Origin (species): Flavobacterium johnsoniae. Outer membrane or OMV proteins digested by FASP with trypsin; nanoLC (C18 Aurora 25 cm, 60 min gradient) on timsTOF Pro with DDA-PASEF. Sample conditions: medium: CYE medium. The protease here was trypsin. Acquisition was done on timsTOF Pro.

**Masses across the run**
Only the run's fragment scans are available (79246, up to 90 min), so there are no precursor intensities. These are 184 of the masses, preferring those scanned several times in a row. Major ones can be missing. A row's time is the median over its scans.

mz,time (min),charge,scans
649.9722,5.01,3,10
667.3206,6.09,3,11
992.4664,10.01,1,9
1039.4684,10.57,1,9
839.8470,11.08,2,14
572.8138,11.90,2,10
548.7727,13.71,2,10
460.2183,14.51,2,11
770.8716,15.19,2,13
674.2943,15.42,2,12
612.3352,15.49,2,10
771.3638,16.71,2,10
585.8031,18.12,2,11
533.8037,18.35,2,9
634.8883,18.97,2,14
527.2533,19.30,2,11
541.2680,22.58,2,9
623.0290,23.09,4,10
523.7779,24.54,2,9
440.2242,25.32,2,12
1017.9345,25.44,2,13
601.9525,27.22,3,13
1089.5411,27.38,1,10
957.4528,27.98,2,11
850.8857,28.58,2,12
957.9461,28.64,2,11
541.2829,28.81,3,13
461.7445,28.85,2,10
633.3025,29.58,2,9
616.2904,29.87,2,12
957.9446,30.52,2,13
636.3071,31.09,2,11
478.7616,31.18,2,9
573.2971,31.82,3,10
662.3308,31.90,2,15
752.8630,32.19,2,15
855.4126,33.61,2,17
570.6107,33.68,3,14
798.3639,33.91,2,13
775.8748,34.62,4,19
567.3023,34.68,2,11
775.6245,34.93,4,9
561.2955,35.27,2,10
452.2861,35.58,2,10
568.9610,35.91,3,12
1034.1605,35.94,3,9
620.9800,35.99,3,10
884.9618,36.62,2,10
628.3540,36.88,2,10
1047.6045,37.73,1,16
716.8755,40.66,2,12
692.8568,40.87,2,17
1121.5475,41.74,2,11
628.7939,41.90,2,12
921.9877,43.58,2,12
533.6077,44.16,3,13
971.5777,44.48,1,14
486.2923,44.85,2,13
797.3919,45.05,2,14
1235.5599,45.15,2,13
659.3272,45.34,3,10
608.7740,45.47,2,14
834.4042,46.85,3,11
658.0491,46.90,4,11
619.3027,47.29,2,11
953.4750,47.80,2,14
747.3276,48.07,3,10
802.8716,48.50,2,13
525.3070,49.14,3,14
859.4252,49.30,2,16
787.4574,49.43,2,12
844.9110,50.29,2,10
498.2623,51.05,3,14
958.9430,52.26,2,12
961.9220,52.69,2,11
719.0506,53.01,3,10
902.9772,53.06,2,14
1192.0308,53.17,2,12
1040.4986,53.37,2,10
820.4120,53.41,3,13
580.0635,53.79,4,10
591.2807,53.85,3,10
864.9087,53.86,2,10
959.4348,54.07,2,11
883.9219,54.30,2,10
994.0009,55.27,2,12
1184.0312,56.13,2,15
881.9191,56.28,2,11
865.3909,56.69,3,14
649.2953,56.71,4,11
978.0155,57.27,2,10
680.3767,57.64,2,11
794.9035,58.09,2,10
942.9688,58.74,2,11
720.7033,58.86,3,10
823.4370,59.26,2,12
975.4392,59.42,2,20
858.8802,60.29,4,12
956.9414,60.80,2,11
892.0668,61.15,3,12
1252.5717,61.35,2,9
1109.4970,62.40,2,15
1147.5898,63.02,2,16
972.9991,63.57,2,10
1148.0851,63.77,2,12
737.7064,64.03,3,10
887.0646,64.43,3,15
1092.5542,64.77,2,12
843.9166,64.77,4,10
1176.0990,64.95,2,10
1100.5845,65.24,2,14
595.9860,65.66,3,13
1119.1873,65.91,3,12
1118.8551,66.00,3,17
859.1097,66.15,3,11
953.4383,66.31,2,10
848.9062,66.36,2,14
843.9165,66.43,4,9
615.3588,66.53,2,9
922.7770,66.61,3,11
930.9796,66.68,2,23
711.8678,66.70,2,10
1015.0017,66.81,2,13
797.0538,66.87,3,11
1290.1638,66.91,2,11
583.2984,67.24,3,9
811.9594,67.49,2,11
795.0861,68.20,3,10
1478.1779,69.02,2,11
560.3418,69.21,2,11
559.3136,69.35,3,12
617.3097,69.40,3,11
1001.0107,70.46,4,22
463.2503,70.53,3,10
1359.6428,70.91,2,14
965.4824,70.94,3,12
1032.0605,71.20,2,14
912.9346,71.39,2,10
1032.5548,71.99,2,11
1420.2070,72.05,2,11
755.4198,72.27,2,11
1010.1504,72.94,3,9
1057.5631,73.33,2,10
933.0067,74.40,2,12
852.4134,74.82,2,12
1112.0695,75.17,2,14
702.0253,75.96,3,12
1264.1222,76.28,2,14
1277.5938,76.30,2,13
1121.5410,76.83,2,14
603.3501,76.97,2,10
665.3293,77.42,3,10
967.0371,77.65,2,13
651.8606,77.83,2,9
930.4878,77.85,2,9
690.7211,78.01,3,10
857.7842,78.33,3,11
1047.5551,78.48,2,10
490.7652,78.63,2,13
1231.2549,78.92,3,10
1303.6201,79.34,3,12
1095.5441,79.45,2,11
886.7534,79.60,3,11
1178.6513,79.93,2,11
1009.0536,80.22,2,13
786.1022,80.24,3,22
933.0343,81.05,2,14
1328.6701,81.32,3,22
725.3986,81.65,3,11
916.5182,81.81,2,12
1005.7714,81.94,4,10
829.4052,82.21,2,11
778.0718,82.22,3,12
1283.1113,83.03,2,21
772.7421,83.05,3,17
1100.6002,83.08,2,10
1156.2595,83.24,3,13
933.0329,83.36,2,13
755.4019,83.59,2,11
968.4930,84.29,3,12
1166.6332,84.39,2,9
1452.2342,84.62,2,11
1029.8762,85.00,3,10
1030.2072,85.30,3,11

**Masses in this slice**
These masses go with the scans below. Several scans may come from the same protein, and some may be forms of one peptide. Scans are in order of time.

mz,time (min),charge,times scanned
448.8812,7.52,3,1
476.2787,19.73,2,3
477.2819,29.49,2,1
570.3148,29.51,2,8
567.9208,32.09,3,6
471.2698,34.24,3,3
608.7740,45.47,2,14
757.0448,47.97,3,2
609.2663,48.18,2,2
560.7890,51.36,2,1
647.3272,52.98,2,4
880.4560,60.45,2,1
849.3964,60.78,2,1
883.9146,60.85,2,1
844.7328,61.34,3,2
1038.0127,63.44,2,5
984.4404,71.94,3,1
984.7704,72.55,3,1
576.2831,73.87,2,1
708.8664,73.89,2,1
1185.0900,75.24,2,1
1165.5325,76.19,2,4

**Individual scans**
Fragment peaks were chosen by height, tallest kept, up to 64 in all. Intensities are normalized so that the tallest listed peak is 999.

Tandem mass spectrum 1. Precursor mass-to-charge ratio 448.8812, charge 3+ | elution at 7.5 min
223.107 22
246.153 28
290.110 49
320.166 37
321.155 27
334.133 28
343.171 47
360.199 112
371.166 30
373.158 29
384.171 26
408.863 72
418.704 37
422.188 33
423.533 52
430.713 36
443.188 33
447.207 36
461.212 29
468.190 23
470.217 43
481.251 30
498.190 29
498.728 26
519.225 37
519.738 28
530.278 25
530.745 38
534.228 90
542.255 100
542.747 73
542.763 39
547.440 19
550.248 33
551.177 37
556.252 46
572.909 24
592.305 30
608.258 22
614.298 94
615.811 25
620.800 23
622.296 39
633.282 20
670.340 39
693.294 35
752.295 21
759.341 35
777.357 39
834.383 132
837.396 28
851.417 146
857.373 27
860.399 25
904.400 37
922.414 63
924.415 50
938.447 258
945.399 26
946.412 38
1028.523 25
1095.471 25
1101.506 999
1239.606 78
Peaks accounted for: 246.15 [y2] | 343.17 [y3-NH3] | 360.20 [y3] | 461.21 [y8-NH3 2+] | 534.23 [b5-NH3] | 542.26 [y9-H2O 2+] | 542.75 [y9-NH3 2+] | 550.25 [b9 2+] | 614.30 [y5-NH3] | 777.36 [y6-NH3] | 834.38 [y7-NH3] | 851.42 [y7] | 938.45 [y8] | 1101.51 [y9]
Possible peptides:
- DKYSGYRDNAR | secure

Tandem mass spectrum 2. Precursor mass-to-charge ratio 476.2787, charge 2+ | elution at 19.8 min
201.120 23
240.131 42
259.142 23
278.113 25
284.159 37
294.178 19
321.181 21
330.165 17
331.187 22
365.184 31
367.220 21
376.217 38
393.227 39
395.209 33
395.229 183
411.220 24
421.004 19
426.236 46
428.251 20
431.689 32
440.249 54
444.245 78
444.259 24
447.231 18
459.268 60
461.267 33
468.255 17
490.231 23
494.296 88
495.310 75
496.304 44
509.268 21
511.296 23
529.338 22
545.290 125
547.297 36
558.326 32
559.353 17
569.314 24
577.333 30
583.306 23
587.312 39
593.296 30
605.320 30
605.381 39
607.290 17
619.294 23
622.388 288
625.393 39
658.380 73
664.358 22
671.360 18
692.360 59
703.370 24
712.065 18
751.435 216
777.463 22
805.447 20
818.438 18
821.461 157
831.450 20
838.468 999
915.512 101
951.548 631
Peaks accounted for: 201.12 [b2] | 294.18 [y2] | 321.18 [b6-NH3 2+] | 330.17 [b3] | 367.22 [y6-H2O 2+] | 376.22 [y6 2+] | 395.23 [y3] | 411.22 [y7-NH3 2+] | 440.25 [b4-H2O] | 444.25 [internal-SEKV] | 494.30 [y4] | 622.39 [y5] | 658.38 [b6] | 751.44 [y6] | 805.45 [b7] | 838.47 [y7] | 951.55 [p]
Possible peptides:
- ISEKVTFK | secure

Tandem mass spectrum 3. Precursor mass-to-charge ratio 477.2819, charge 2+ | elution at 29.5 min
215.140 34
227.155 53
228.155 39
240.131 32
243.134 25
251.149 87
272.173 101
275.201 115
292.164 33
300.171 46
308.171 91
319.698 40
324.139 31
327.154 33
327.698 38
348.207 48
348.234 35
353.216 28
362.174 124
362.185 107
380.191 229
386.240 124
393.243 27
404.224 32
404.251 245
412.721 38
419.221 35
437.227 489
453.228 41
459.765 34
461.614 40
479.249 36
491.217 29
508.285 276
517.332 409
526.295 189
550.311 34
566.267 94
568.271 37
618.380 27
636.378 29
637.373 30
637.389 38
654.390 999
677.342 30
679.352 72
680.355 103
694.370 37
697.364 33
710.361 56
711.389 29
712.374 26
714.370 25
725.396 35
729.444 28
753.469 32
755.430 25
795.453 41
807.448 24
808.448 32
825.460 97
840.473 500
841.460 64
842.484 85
Peaks accounted for: 243.13 [internal-IE] | 251.15 [internal-HI] | 272.17 [a2] | 300.17 [b2] | 327.70 [y5 2+] | 380.19 [internal-HIE] | 386.24 [y3-H2O] | 404.22 [b6 2+] | 404.25 [y3] | 419.22 [b3-H2O] | 437.23 [b3] | 508.29 [internal-HIEK] | 517.33 [y4] | 550.31 [b4] | 566.27 [internal-WHIE] | 636.38 [y5-H2O] | 654.39 [y5] | 679.35 [b5] | 807.45 [b6] | 840.47 [y6]
Possible peptides:
- LWHIEKK | secure

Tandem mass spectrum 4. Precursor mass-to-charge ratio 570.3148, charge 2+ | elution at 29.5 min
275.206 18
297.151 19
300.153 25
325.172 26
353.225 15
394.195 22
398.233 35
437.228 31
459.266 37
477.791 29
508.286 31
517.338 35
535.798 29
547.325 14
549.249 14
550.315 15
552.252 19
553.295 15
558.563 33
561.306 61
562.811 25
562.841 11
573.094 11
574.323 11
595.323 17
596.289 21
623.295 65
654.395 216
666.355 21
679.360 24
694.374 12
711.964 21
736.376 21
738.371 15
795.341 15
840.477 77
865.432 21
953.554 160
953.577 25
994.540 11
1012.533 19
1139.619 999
Compared with scan 3, the neutral mass is about 186.07 Da heavier. Recurring here: that scan's y4, y5 and y6. Moved by the same mass: that scan's b3 to 623.30 (b5 here), b4 to 736.38 (b6 here), b5 to 865.43 (b7 here).
Peaks accounted for: 275.21 [y2] | 300.15 [b3] | 437.23 [internal-LWH] | 508.29 [internal-HIEK] | 517.34 [y4] | 550.32 [internal-LWHI] | 561.31 [p-H2O 2+] | 623.30 [b5] | 654.40 [y5] | 736.38 [b6] | 840.48 [y6] | 865.43 [b7] | 953.55 [y7] | 1139.62 [p]
Possible peptides:
- ADLWHIEKK | secure

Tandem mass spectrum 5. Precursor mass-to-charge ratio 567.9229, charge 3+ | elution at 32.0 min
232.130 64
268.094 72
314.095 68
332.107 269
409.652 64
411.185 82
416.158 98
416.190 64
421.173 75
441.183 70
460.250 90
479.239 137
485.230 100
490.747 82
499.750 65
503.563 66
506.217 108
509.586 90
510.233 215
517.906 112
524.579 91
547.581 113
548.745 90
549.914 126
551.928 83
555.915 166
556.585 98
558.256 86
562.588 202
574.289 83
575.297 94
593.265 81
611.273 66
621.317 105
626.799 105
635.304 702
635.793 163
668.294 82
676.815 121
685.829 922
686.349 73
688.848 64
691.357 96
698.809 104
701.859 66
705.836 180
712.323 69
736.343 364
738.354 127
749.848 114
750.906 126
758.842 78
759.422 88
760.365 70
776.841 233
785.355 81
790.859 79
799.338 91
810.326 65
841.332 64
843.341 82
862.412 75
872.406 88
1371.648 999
Peaks accounted for: 314.10 [b3-H2O] | 332.11 [b3] | 421.17 [b8 2+] | 460.25 [y4] | 490.75 [y8-H2O 2+] | 499.75 [y8 2+] | 548.75 [y9-NH3 2+] | 574.29 [y5] | 626.80 [y11-NH3 2+] | 635.30 [y11 2+] | 676.82 [y12-H2O 2+] | 685.83 [y12 2+] | 736.34 [y13 2+] | 760.37 [y6] | 785.36 [y14-NH3 2+] | 841.33 [b8]
Possible peptides:
- DN(deam)TTGVDHTWNGVER | probable

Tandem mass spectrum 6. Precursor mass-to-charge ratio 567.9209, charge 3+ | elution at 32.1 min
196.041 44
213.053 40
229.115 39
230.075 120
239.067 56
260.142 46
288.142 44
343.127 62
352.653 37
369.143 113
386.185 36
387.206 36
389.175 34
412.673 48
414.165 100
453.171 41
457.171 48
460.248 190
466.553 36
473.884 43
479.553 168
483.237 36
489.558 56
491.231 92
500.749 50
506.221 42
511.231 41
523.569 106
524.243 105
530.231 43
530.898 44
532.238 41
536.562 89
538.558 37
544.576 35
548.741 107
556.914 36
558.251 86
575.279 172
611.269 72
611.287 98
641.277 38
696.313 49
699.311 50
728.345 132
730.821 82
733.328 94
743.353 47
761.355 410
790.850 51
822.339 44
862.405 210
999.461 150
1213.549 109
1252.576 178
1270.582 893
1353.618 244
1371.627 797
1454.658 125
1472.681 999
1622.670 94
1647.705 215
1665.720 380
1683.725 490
Peaks accounted for: 213.05 [b2-NH3] | 230.08 [b2] | 288.14 [y5 2+] | 414.17 [b4-H2O] | 460.25 [y4] | 491.23 [y8-H2O 2+] | 548.74 [y9-H2O 2+] | 558.25 [y5-NH3] | 575.28 [y5] | 743.35 [y6-H2O] | 761.36 [y6] | 822.34 [b8-H2O] | 862.41 [y7] | 999.46 [y8] | 1213.55 [y10] | 1252.58 [y11-H2O] | 1270.58 [y11] | 1353.62 [y12-H2O] | 1371.63 [y12] | 1454.66 [y13-H2O] | 1472.68 [y13]
Possible peptides:
- DNTTGVDHTWN(deam)GVER | probable

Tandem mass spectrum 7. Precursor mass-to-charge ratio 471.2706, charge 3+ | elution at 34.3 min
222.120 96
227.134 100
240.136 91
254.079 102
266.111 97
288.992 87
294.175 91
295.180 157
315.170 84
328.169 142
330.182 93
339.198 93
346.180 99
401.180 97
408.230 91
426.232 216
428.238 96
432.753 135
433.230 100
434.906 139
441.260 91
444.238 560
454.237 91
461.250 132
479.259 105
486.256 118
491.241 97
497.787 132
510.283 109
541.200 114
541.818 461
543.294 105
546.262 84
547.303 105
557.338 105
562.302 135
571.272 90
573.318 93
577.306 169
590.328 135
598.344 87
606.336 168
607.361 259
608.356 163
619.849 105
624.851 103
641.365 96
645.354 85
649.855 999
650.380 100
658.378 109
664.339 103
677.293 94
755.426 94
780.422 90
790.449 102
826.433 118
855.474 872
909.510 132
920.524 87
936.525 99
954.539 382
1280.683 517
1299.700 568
Relative to scan 2, the neutral mass is about 460.25 Da heavier. Recurring here: scan 2's b6 and y2. Moved by the same mass, divided by the ion's charge: scan 2's y3 to 855.47 (y7 here), y4 to 954.54 (y8 here), y6 2+ to 606.34 (y10 2+ here).
Peaks accounted for: 240.14 [y4 2+] | 294.18 [y2] | 428.24 [y7 2+] | 461.25 [y4-H2O] | 479.26 [y4] | 541.82 [y9 2+] | 557.34 [b5] | 590.33 [y5-NH3] | 606.34 [y10 2+] | 607.36 [y5] | 649.86 [y11 2+] | 658.38 [b6] | 855.47 [y7] | 936.53 [y8-H2O] | 954.54 [y8] | 1280.68 [y11-H2O]
Possible peptides:
- ISEKVTFKNAFK | secure

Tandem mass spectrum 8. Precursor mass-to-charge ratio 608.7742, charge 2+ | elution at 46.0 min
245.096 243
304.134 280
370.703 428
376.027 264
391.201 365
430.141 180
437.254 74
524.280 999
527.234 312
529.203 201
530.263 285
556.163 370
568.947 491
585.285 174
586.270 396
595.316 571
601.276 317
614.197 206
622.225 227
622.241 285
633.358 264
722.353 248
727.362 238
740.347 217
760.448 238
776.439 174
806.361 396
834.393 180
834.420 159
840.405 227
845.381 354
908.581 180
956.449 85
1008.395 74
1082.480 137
Peaks accounted for: 437.25 [y3] | 524.28 [y4] | 595.32 [y5] | 622.23 [b5] | 840.41 [y7]
Possible peptides:
- FNDNMASYVR | probable

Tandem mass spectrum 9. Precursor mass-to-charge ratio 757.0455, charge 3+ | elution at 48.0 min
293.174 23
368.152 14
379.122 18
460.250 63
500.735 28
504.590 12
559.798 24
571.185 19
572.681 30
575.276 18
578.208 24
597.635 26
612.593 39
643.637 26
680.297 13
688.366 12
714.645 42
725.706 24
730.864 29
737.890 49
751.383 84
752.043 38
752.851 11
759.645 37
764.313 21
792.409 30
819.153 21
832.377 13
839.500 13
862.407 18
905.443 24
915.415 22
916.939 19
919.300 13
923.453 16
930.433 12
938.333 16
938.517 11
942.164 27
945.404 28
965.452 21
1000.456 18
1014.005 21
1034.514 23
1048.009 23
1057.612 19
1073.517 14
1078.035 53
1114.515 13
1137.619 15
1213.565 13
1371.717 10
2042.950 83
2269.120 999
Relative to scan 6, this peptide measures about 567.37 Da heavier. Recurring here: that scan's y4, y5, y7 and y10.
Peaks accounted for: 460.25 [y4] | 575.28 [y5] | 643.64 [y17 3+] | 862.41 [y7] | 905.44 [b16 2+] | 915.42 [y16 2+] | 1048.01 [b19 2+] | 1137.62 [b11-H2O] | 1213.57 [y10] | 2042.95 [y18] | 2269.12 [p]
Possible peptides:
- LLNVKDNTTGVDHTWN(deam)GVER | probable

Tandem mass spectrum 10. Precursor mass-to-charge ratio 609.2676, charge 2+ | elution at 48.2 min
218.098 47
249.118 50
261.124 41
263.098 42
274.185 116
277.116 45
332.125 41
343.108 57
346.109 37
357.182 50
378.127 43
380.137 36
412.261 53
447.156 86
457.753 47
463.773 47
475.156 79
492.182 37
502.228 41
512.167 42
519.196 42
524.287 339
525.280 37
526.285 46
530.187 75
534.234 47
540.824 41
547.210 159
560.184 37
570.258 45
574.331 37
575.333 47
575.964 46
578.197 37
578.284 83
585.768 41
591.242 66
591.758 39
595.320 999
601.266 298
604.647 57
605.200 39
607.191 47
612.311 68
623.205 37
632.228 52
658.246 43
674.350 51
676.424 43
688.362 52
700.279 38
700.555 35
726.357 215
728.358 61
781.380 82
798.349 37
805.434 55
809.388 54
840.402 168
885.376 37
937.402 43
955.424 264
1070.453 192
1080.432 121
Relative to scan 8, the neutral mass is about 0.99 Da heavier. The peaks in common include that scan's y4, y5 and y7. Moved by the same mass: that scan's b5 to 623.21.
Peaks accounted for: 263.10 [b2] | 274.19 [y2] | 378.13 [b3] | 524.29 [y4] | 578.28 [y5-NH3] | 595.32 [y5] | 605.20 [b5-H2O] | 623.21 [b5] | 726.36 [y6] | 840.40 [y7] | 937.40 [y8-H2O] | 955.42 [y8] | 1070.45 [y9]
Possible peptides:
- FN(deam)DNMASYVR | secure

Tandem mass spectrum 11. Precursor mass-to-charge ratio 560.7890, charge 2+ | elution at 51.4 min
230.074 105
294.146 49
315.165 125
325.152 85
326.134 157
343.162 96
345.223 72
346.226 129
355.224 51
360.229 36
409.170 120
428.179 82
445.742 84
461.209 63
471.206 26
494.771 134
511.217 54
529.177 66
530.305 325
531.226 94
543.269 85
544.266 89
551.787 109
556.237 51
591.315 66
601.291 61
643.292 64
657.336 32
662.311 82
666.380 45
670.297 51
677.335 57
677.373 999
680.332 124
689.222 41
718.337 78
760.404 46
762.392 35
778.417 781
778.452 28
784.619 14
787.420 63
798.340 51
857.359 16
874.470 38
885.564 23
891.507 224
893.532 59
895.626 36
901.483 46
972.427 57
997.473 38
Peaks accounted for: 230.07 [b2] | 315.17 [a3] | 325.15 [b3-H2O] | 326.13 [b3-NH3] | 343.16 [b3] | 345.22 [y3] | 494.77 [y9-NH3 2+] | 530.31 [y5] | 551.79 [p-H2O 2+] | 677.37 [y6] | 760.40 [y7-H2O] | 778.42 [y7] | 874.47 [y8-NH3] | 891.51 [y8]
Possible peptides:
- DNLTFNAGLR | secure

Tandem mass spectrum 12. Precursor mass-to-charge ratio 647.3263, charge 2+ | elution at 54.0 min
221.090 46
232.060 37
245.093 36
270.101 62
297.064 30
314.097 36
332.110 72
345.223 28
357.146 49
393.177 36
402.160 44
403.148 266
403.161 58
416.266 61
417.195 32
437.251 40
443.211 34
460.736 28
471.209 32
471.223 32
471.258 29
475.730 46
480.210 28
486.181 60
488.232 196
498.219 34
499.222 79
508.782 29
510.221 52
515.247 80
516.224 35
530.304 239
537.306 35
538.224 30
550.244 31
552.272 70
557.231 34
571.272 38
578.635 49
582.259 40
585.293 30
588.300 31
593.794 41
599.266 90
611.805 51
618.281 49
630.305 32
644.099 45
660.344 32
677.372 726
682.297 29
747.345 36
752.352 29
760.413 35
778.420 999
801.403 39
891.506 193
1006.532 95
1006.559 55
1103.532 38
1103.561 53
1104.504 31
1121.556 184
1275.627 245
Relative to scan 11, the neutral mass is about 173.07 Da heavier. Shared peaks include that scan's y3, y5, y6, y7 and y8. Moved by the same mass: that scan's b2 to 403.15 (b4 here), b3 to 516.22 (b5 here).
Peaks accounted for: 314.10 [internal-TDN(deam)-H2O] | 332.11 [internal-TDN(deam)] | 345.22 [y3] | 403.15 [b4] | 416.27 [y4] | 437.25 [y8-H2O 2+] | 488.23 [a5] | 498.22 [b5-H2O] | 516.22 [b5] | 530.30 [y5] | 552.27 [y10-H2O 2+] | 599.27 [b6-H2O] | 611.81 [y11 2+] | 660.34 [y6-NH3] | 677.37 [y6] | 760.41 [y7-H2O] | 778.42 [y7] | 891.51 [y8] | 1006.53 [y9] | 1103.56 [y10-H2O] | 1121.56 [y10]
Possible peptides:
- ATDN(deam)LTFNAGLR | secure

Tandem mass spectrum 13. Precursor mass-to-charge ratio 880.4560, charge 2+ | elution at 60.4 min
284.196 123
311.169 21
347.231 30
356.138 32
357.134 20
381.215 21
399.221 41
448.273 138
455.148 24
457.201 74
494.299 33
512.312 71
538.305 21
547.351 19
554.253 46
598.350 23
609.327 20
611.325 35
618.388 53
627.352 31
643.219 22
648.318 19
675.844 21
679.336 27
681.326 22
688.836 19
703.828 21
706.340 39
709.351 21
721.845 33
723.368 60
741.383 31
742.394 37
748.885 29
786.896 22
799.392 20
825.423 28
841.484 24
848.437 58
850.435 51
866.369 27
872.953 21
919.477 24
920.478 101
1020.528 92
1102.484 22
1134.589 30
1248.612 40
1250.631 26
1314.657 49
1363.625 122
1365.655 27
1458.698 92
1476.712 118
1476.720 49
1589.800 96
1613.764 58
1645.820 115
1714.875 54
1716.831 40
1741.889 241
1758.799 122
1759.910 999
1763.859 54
Peaks accounted for: 284.20 [b3] | 347.23 [y3] | 448.27 [y4] | 494.30 [b5-H2O] | 512.31 [b5] | 547.35 [y5] | 609.33 [b6-NH3] | 618.39 [y6] | 723.37 [b7-NH3] | 786.90 [y15-NH3 2+] | 848.44 [y8] | 919.48 [y9] | 1020.53 [y10] | 1248.61 [y12] | 1363.63 [y13] | 1458.70 [y14-H2O] | 1476.72 [y14] | 1589.80 [y15] | 1759.91 [p]
Possible peptides:
- LGILDNNTADDAVTTVK | secure

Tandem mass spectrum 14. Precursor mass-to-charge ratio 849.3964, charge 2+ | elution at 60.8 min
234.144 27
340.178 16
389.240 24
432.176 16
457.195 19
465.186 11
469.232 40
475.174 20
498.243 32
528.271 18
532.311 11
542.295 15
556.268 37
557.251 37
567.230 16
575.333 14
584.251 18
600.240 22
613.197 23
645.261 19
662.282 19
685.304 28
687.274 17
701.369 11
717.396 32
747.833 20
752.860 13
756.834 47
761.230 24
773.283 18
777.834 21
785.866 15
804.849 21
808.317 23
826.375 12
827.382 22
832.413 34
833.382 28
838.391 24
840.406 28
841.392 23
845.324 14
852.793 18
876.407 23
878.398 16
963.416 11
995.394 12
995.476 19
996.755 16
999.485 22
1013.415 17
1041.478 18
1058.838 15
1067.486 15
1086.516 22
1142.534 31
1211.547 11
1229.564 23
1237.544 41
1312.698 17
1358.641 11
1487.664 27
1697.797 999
Peaks accounted for: 234.14 [y2] | 469.23 [b4] | 498.24 [y9 2+] | 532.31 [y5] | 556.27 [b5] | 717.40 [y7] | 832.41 [y8] | 840.41 [p-H2O 2+] | 963.42 [b8-H2O] | 995.48 [y9] | 1142.53 [y10] | 1211.55 [y11-H2O] | 1229.56 [y11] | 1237.54 [b11] | 1358.64 [y12] | 1487.66 [y13] | 1697.80 [p]
Possible peptides:
- PIEESFYDNAANLSK | probable

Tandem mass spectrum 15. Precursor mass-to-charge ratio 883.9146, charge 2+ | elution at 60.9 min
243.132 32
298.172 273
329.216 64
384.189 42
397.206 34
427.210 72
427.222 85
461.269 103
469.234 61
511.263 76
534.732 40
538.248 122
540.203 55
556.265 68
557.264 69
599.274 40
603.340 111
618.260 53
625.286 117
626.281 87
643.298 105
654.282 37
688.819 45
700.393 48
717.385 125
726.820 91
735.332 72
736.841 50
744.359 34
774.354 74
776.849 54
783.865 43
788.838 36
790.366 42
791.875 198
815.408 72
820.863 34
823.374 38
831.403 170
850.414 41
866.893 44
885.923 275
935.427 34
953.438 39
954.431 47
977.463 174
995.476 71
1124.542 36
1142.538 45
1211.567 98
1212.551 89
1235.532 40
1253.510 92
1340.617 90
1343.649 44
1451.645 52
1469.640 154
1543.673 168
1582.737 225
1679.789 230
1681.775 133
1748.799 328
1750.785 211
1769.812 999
Peaks accounted for: 298.17 [b3] | 329.22 [y3-H2O] | 427.22 [b4] | 461.27 [y4] | 538.25 [b5-H2O] | 556.27 [b5] | 603.34 [y6] | 625.29 [b6-H2O] | 643.30 [b6] | 717.39 [y7] | 726.82 [y13-NH3 2+] | 735.33 [y13 2+] | 790.37 [b7] | 791.88 [y14 2+] | 831.40 [y15-H2O 2+] | 935.43 [b8-H2O] | 953.44 [b8] | 977.46 [y9] | 1124.54 [y10] | 1211.57 [y11] | 1235.53 [b11] | 1340.62 [y12] | 1451.65 [y13-H2O] | 1469.64 [y13] | 1582.74 [y14] | 1679.79 [y15]
Possible peptides:
- SPIEESFYD(-h2o)NAANLSK | probable

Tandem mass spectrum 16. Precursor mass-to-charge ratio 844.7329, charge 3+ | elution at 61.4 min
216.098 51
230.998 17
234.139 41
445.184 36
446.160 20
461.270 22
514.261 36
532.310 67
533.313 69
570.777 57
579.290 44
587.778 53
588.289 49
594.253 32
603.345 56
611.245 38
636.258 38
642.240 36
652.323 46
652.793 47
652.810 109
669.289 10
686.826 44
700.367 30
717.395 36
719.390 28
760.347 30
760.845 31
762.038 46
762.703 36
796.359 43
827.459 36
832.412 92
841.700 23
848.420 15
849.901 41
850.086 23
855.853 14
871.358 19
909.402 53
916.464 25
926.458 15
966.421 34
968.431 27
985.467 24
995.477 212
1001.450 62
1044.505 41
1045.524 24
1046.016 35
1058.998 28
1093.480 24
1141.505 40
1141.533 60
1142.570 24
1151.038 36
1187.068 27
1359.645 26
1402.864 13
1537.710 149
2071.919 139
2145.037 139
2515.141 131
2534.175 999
Compared with scan 14, this peptide measures about 834.40 Da heavier. The peaks in common include that scan's y5, y7, y8 and y9. Moved by the same mass: scan 14's b11 to 2071.92 (b18 here).
Peaks accounted for: 445.18 [b4] | 461.27 [y4] | 514.26 [b9-H2O 2+] | 532.31 [y5] | 587.78 [b10 2+] | 603.35 [y6] | 686.83 [b12-H2O 2+] | 700.37 [y7-NH3] | 717.40 [y7] | 760.35 [b13-H2O 2+] | 760.85 [b13-NH3 2+] | 832.41 [y8] | 995.48 [y9] | 1044.51 [y18 2+] | 1045.52 [b9] | 1093.48 [b19 2+] | 1141.51 [b20-NH3 2+] | 1141.53 [y20 2+] | 1142.57 [y10] | 1537.71 [b13] | 2071.92 [b18] | 2145.04 [y19]
Possible peptides:
- YSHGFRSPIEESFYDNAANLSK | secure

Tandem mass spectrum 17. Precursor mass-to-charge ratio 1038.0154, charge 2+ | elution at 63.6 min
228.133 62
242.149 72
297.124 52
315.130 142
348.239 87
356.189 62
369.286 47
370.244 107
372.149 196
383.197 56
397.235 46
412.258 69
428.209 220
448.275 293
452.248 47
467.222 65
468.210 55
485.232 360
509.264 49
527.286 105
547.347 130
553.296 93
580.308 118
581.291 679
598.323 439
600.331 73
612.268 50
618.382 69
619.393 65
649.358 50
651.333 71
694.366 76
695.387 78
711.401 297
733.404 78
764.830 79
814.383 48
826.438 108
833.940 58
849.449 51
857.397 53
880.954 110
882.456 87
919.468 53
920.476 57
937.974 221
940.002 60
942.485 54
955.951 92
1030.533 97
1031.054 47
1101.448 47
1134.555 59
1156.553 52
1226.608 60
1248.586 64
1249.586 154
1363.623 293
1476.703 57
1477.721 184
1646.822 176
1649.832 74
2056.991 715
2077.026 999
Compared with scan 13, this peptide measures about 315.12 Da heavier. Shared peaks include that scan's y4, y5, y6, y9, y12, y13 and y14.
Peaks accounted for: 448.28 [y4] | 468.21 [b5-H2O] | 547.35 [y5] | 581.29 [b6-H2O] | 618.38 [y6] | 694.37 [b7-H2O] | 733.40 [y7] | 919.47 [y9] | 920.48 [y9 isotope] | 937.97 [y18 2+] | 1134.56 [y11] | 1156.55 [b11] | 1248.59 [y12] | 1363.62 [y13] | 1476.70 [y14] | 1646.82 [y16]
Possible peptides:
- AEDLGILDNNTADDAVTTVK | secure

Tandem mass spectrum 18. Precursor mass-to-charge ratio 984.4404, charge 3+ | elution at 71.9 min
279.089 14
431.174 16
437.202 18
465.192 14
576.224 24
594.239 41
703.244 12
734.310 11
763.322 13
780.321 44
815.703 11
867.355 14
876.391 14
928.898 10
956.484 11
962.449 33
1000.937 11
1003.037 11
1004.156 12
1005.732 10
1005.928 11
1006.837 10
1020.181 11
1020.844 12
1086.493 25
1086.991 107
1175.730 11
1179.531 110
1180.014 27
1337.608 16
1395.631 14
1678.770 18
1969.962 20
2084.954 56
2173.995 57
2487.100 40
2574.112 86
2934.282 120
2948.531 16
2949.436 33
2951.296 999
Peaks accounted for: 431.17 [internal-DVSE] | 437.20 [a4] | 465.19 [b4] | 576.22 [b5-H2O] | 594.24 [b5] | 780.32 [b6] | 867.36 [b7] | 1086.49 [y19 2+] | 1179.53 [y20 2+] | 1678.77 [y14] | 2084.95 [y18] | 2487.10 [y21] | 2574.11 [y22] | 2951.30 [p]
Possible peptides:
- YDVSEWSYTAAGNYKFNDNMASYVR | probable

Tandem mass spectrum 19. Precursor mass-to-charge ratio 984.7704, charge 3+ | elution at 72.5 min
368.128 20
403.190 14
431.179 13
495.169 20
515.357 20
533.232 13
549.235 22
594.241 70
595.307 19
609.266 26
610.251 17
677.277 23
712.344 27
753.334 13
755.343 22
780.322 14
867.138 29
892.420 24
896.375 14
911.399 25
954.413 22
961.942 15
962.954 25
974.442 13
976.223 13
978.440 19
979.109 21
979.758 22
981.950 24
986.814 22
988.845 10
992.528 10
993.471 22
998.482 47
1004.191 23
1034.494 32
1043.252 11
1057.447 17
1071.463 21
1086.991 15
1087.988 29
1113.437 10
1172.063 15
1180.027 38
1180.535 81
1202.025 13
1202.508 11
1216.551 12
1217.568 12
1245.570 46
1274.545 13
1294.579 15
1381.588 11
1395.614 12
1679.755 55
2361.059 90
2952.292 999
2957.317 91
Against scan 18, this peptide measures about 0.99 Da heavier. Recurring here: that scan's b5 and b6. Moved by the same mass, divided by the ion's charge: scan 18's y14 to 1679.76, y19 2+ to 1086.99, y20 2+ to 1180.03.
Peaks accounted for: 594.24 [b5] | 780.32 [b6] | 961.94 [y17 2+] | 1086.99 [y19 2+] | 1113.44 [b9-H2O] | 1180.03 [y20 2+] | 1180.54 [y20 2+ isotope] | 1202.51 [b10] | 1216.55 [y10] | 1679.76 [y14] | 2952.29 [p]
Possible peptides:
- YDVSEWSYTAAGN(deam)YKFNDNMASYVR | favoured
- YDVSEWSYTAAGNYKFNDN(deam)MASYVR | outside chance
- YDVSEWSYTAAGNYKFN(deam)DNMASYVR | outside chance
Localization is not certain.

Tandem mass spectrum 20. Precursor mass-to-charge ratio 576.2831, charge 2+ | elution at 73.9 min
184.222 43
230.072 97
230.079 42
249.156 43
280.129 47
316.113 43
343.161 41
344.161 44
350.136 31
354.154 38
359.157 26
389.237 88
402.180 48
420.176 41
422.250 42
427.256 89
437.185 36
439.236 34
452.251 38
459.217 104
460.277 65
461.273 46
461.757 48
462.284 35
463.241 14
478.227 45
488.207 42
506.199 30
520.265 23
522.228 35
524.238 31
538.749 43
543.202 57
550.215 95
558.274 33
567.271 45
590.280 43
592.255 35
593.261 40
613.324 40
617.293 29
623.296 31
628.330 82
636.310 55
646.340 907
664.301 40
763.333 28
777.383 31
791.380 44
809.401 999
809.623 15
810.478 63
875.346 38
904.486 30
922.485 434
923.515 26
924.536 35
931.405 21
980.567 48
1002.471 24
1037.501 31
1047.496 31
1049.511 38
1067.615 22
Peaks accounted for: 230.08 [b2] | 316.11 [internal-DAE] | 343.16 [b3] | 350.14 [internal-YAD] | 389.24 [y3] | 460.28 [y4] | 461.76 [y8 2+] | 488.21 [b4-H2O] | 558.27 [y5-NH3] | 567.27 [p-H2O 2+] | 628.33 [y6-H2O] | 646.34 [y6] | 763.33 [b7] | 791.38 [y7-H2O] | 809.40 [y7] | 875.35 [b8-NH3] | 904.49 [y8-H2O] | 922.49 [y8] | 1037.50 [y9]
Possible peptides:
- NDIYADAEIK | secure

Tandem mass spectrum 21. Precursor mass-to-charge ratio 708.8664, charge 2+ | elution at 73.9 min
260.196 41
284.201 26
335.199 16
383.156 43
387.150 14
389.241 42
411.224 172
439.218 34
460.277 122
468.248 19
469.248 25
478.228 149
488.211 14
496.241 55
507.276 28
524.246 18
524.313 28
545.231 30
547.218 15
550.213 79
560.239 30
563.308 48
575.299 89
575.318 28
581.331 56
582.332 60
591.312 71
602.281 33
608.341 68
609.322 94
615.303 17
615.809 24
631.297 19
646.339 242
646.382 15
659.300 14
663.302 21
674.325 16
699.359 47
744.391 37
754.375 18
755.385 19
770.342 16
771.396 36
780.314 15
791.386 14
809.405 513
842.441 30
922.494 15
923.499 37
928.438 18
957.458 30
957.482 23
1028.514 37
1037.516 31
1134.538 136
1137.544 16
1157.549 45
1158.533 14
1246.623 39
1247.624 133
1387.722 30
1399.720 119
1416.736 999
Peaks accounted for: 260.20 [y2] | 284.20 [b3] | 387.15 [internal-ADAE] | 389.24 [y3] | 460.28 [y4] | 478.23 [b5-NH3] | 488.21 [internal-ND(-h2o)IY] | 575.30 [y5] | 591.31 [b6-NH3] | 608.34 [b6] | 615.30 [y11-NH3 2+] | 615.81 [y11-NH3 2+ isotope] | 646.34 [y6] | 754.38 [b7-NH3] | 771.40 [b7] | 791.39 [y7-H2O] | 809.41 [y7] | 842.44 [b8] | 922.49 [y8] | 957.46 [b9] | 1028.51 [b10] | 1157.55 [b11] | 1246.62 [y11] | 1416.74 [p]
Possible peptides:
- GLLND(-h2o)IYADAEIK | outside chance

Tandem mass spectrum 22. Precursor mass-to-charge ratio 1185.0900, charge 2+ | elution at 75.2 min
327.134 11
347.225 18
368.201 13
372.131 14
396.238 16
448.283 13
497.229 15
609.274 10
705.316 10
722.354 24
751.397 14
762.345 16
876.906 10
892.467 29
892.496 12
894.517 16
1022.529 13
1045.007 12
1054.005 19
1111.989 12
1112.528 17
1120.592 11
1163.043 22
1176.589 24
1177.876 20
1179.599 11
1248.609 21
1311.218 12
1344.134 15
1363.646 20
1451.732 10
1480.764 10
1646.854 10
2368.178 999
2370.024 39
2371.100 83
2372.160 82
Peaks accounted for: 347.23 [y3] | 448.28 [y4] | 609.27 [b5] | 705.32 [b6-NH3] | 722.35 [b6] | 762.35 [b7-NH3] | 892.47 [b8] | 1120.59 [b10] | 1248.61 [y12] | 1363.65 [y13] | 1646.85 [y16] | 2368.18 [p]
Possible peptides:
- FFAENLGILDNNTADDAVTTVK as its M+1 isotope | probable

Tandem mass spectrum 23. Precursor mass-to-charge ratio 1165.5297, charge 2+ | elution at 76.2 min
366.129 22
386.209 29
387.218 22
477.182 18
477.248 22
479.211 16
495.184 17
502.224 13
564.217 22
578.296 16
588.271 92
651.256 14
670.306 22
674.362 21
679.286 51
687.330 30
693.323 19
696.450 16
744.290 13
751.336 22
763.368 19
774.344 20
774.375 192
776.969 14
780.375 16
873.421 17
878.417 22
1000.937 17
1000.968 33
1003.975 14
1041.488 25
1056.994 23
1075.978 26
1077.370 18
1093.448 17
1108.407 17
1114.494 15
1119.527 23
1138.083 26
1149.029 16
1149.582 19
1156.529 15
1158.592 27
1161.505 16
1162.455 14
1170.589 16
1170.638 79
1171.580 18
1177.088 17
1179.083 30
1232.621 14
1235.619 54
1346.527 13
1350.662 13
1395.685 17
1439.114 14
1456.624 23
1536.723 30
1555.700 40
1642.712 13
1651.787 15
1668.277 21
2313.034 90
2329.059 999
Peaks accounted for: 386.21 [y3] | 588.27 [y5] | 670.31 [y6-NH3] | 679.29 [b5] | 687.33 [y6] | 774.38 [y7] | 1093.45 [b8] | 1149.58 [y10] | 1156.53 [p-NH3 2+] | 1162.46 [b9-H2O] | 1350.66 [y12] | 1456.62 [b11] | 1536.72 [y13] | 1555.70 [b12] | 1642.71 [b13] | 2329.06 [p]
Possible peptides:
- SNQYWNWNSYLVSVSDNPR as its M+1 isotope | probable

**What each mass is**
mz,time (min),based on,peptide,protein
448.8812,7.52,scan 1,DKYSGYRDNAR,"Outer membrane receptor proteins, mostly Fe transport (A0A1M5H4G5)"
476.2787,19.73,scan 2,ISEKVTFK,"Outer membrane receptor proteins, mostly Fe transport (A0A1M5H4G5)"
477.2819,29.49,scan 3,LWHIEKK,"Outer membrane receptor proteins, mostly Fe transport (A0A1M5H4G5)"
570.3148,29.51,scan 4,ADLWHIEKK,"Outer membrane receptor proteins, mostly Fe transport (A0A1M5H4G5)"
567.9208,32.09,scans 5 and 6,DN(deam)TTGVDHTWNGVER,"Outer membrane receptor proteins, mostly Fe transport (A0A1M5H4G5)"
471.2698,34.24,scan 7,ISEKVTFKNAFK,"Outer membrane receptor proteins, mostly Fe transport (A0A1M5H4G5)"
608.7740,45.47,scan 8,FNDNMASYVR,"Outer membrane receptor proteins, mostly Fe transport (A0A1M5H4G5)"
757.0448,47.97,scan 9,LLNVKDNTTGVDHTWN(deam)GVER,"Outer membrane receptor proteins, mostly Fe transport (A0A1M5H4G5)"
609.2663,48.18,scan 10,FN(deam)DNMASYVR,"Outer membrane receptor proteins, mostly Fe transport (A0A1M5H4G5)"
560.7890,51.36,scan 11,DNLTFNAGLR,"Outer membrane receptor proteins, mostly Fe transport (A0A1M5H4G5)"
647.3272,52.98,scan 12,ATDN(deam)LTFNAGLR,"Outer membrane receptor proteins, mostly Fe transport (A0A1M5H4G5)"
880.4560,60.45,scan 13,LGILDNNTADDAVTTVK,"Outer membrane receptor proteins, mostly Fe transport (A0A1M5H4G5)"
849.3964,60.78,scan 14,PIEESFYDNAANLSK,"Outer membrane receptor proteins, mostly Fe transport (A0A1M5H4G5)"
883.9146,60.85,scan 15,SPIEESFYD(-h2o)NAANLSK,"Outer membrane receptor proteins, mostly Fe transport (A0A1M5H4G5)"
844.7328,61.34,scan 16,YSHGFRSPIEESFYDNAANLSK,"Outer membrane receptor proteins, mostly Fe transport (A0A1M5H4G5)"
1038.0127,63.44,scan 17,AEDLGILDNNTADDAVTTVK,"Outer membrane receptor proteins, mostly Fe transport (A0A1M5H4G5) (or a close relative)"
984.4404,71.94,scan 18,YDVSEWSYTAAGNYKFNDNMASYVR,"Outer membrane receptor proteins, mostly Fe transport (A0A1M5H4G5)"
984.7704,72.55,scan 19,YDVSEWSYTAAGN(deam)YKFNDNMASYVR (site uncertain),"Outer membrane receptor proteins, mostly Fe transport (A0A1M5H4G5)"
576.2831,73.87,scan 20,NDIYADAEIK,"Outer membrane receptor proteins, mostly Fe transport (A0A1M5H4G5)"
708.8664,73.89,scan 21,GLLND(-h2o)IYADAEIK (only a guess),"Outer membrane receptor proteins, mostly Fe transport (A0A1M5H4G5), if the peptide is right"
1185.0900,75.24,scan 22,FFAENLGILDNNTADDAVTTVK as its M+1 isotope,"Outer membrane receptor proteins, mostly Fe transport (A0A1M5H4G5)"
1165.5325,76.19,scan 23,SNQYWNWNSYLVSVSDNPR as its M+1 isotope,"Outer membrane receptor proteins, mostly Fe transport (A0A1M5H4G5)"

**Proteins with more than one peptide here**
- Scans 1, 2, 3, 4, 5, 6, 7, 8, 9, 10, 11, 12, 13, 14, 15, 16, 17, 18, 19, 20, 22 and 23: 19 peptides of Outer membrane receptor proteins, mostly Fe transport (SAMN05444388_101690, A0A1M5H4G5). These scans cover residues 401-412, 467-475, 505-543, 558-579, 583-615 and 624-670 of its 879 residues. 1 of the peptides could also come from a close relative. Scan 21 may belong here too.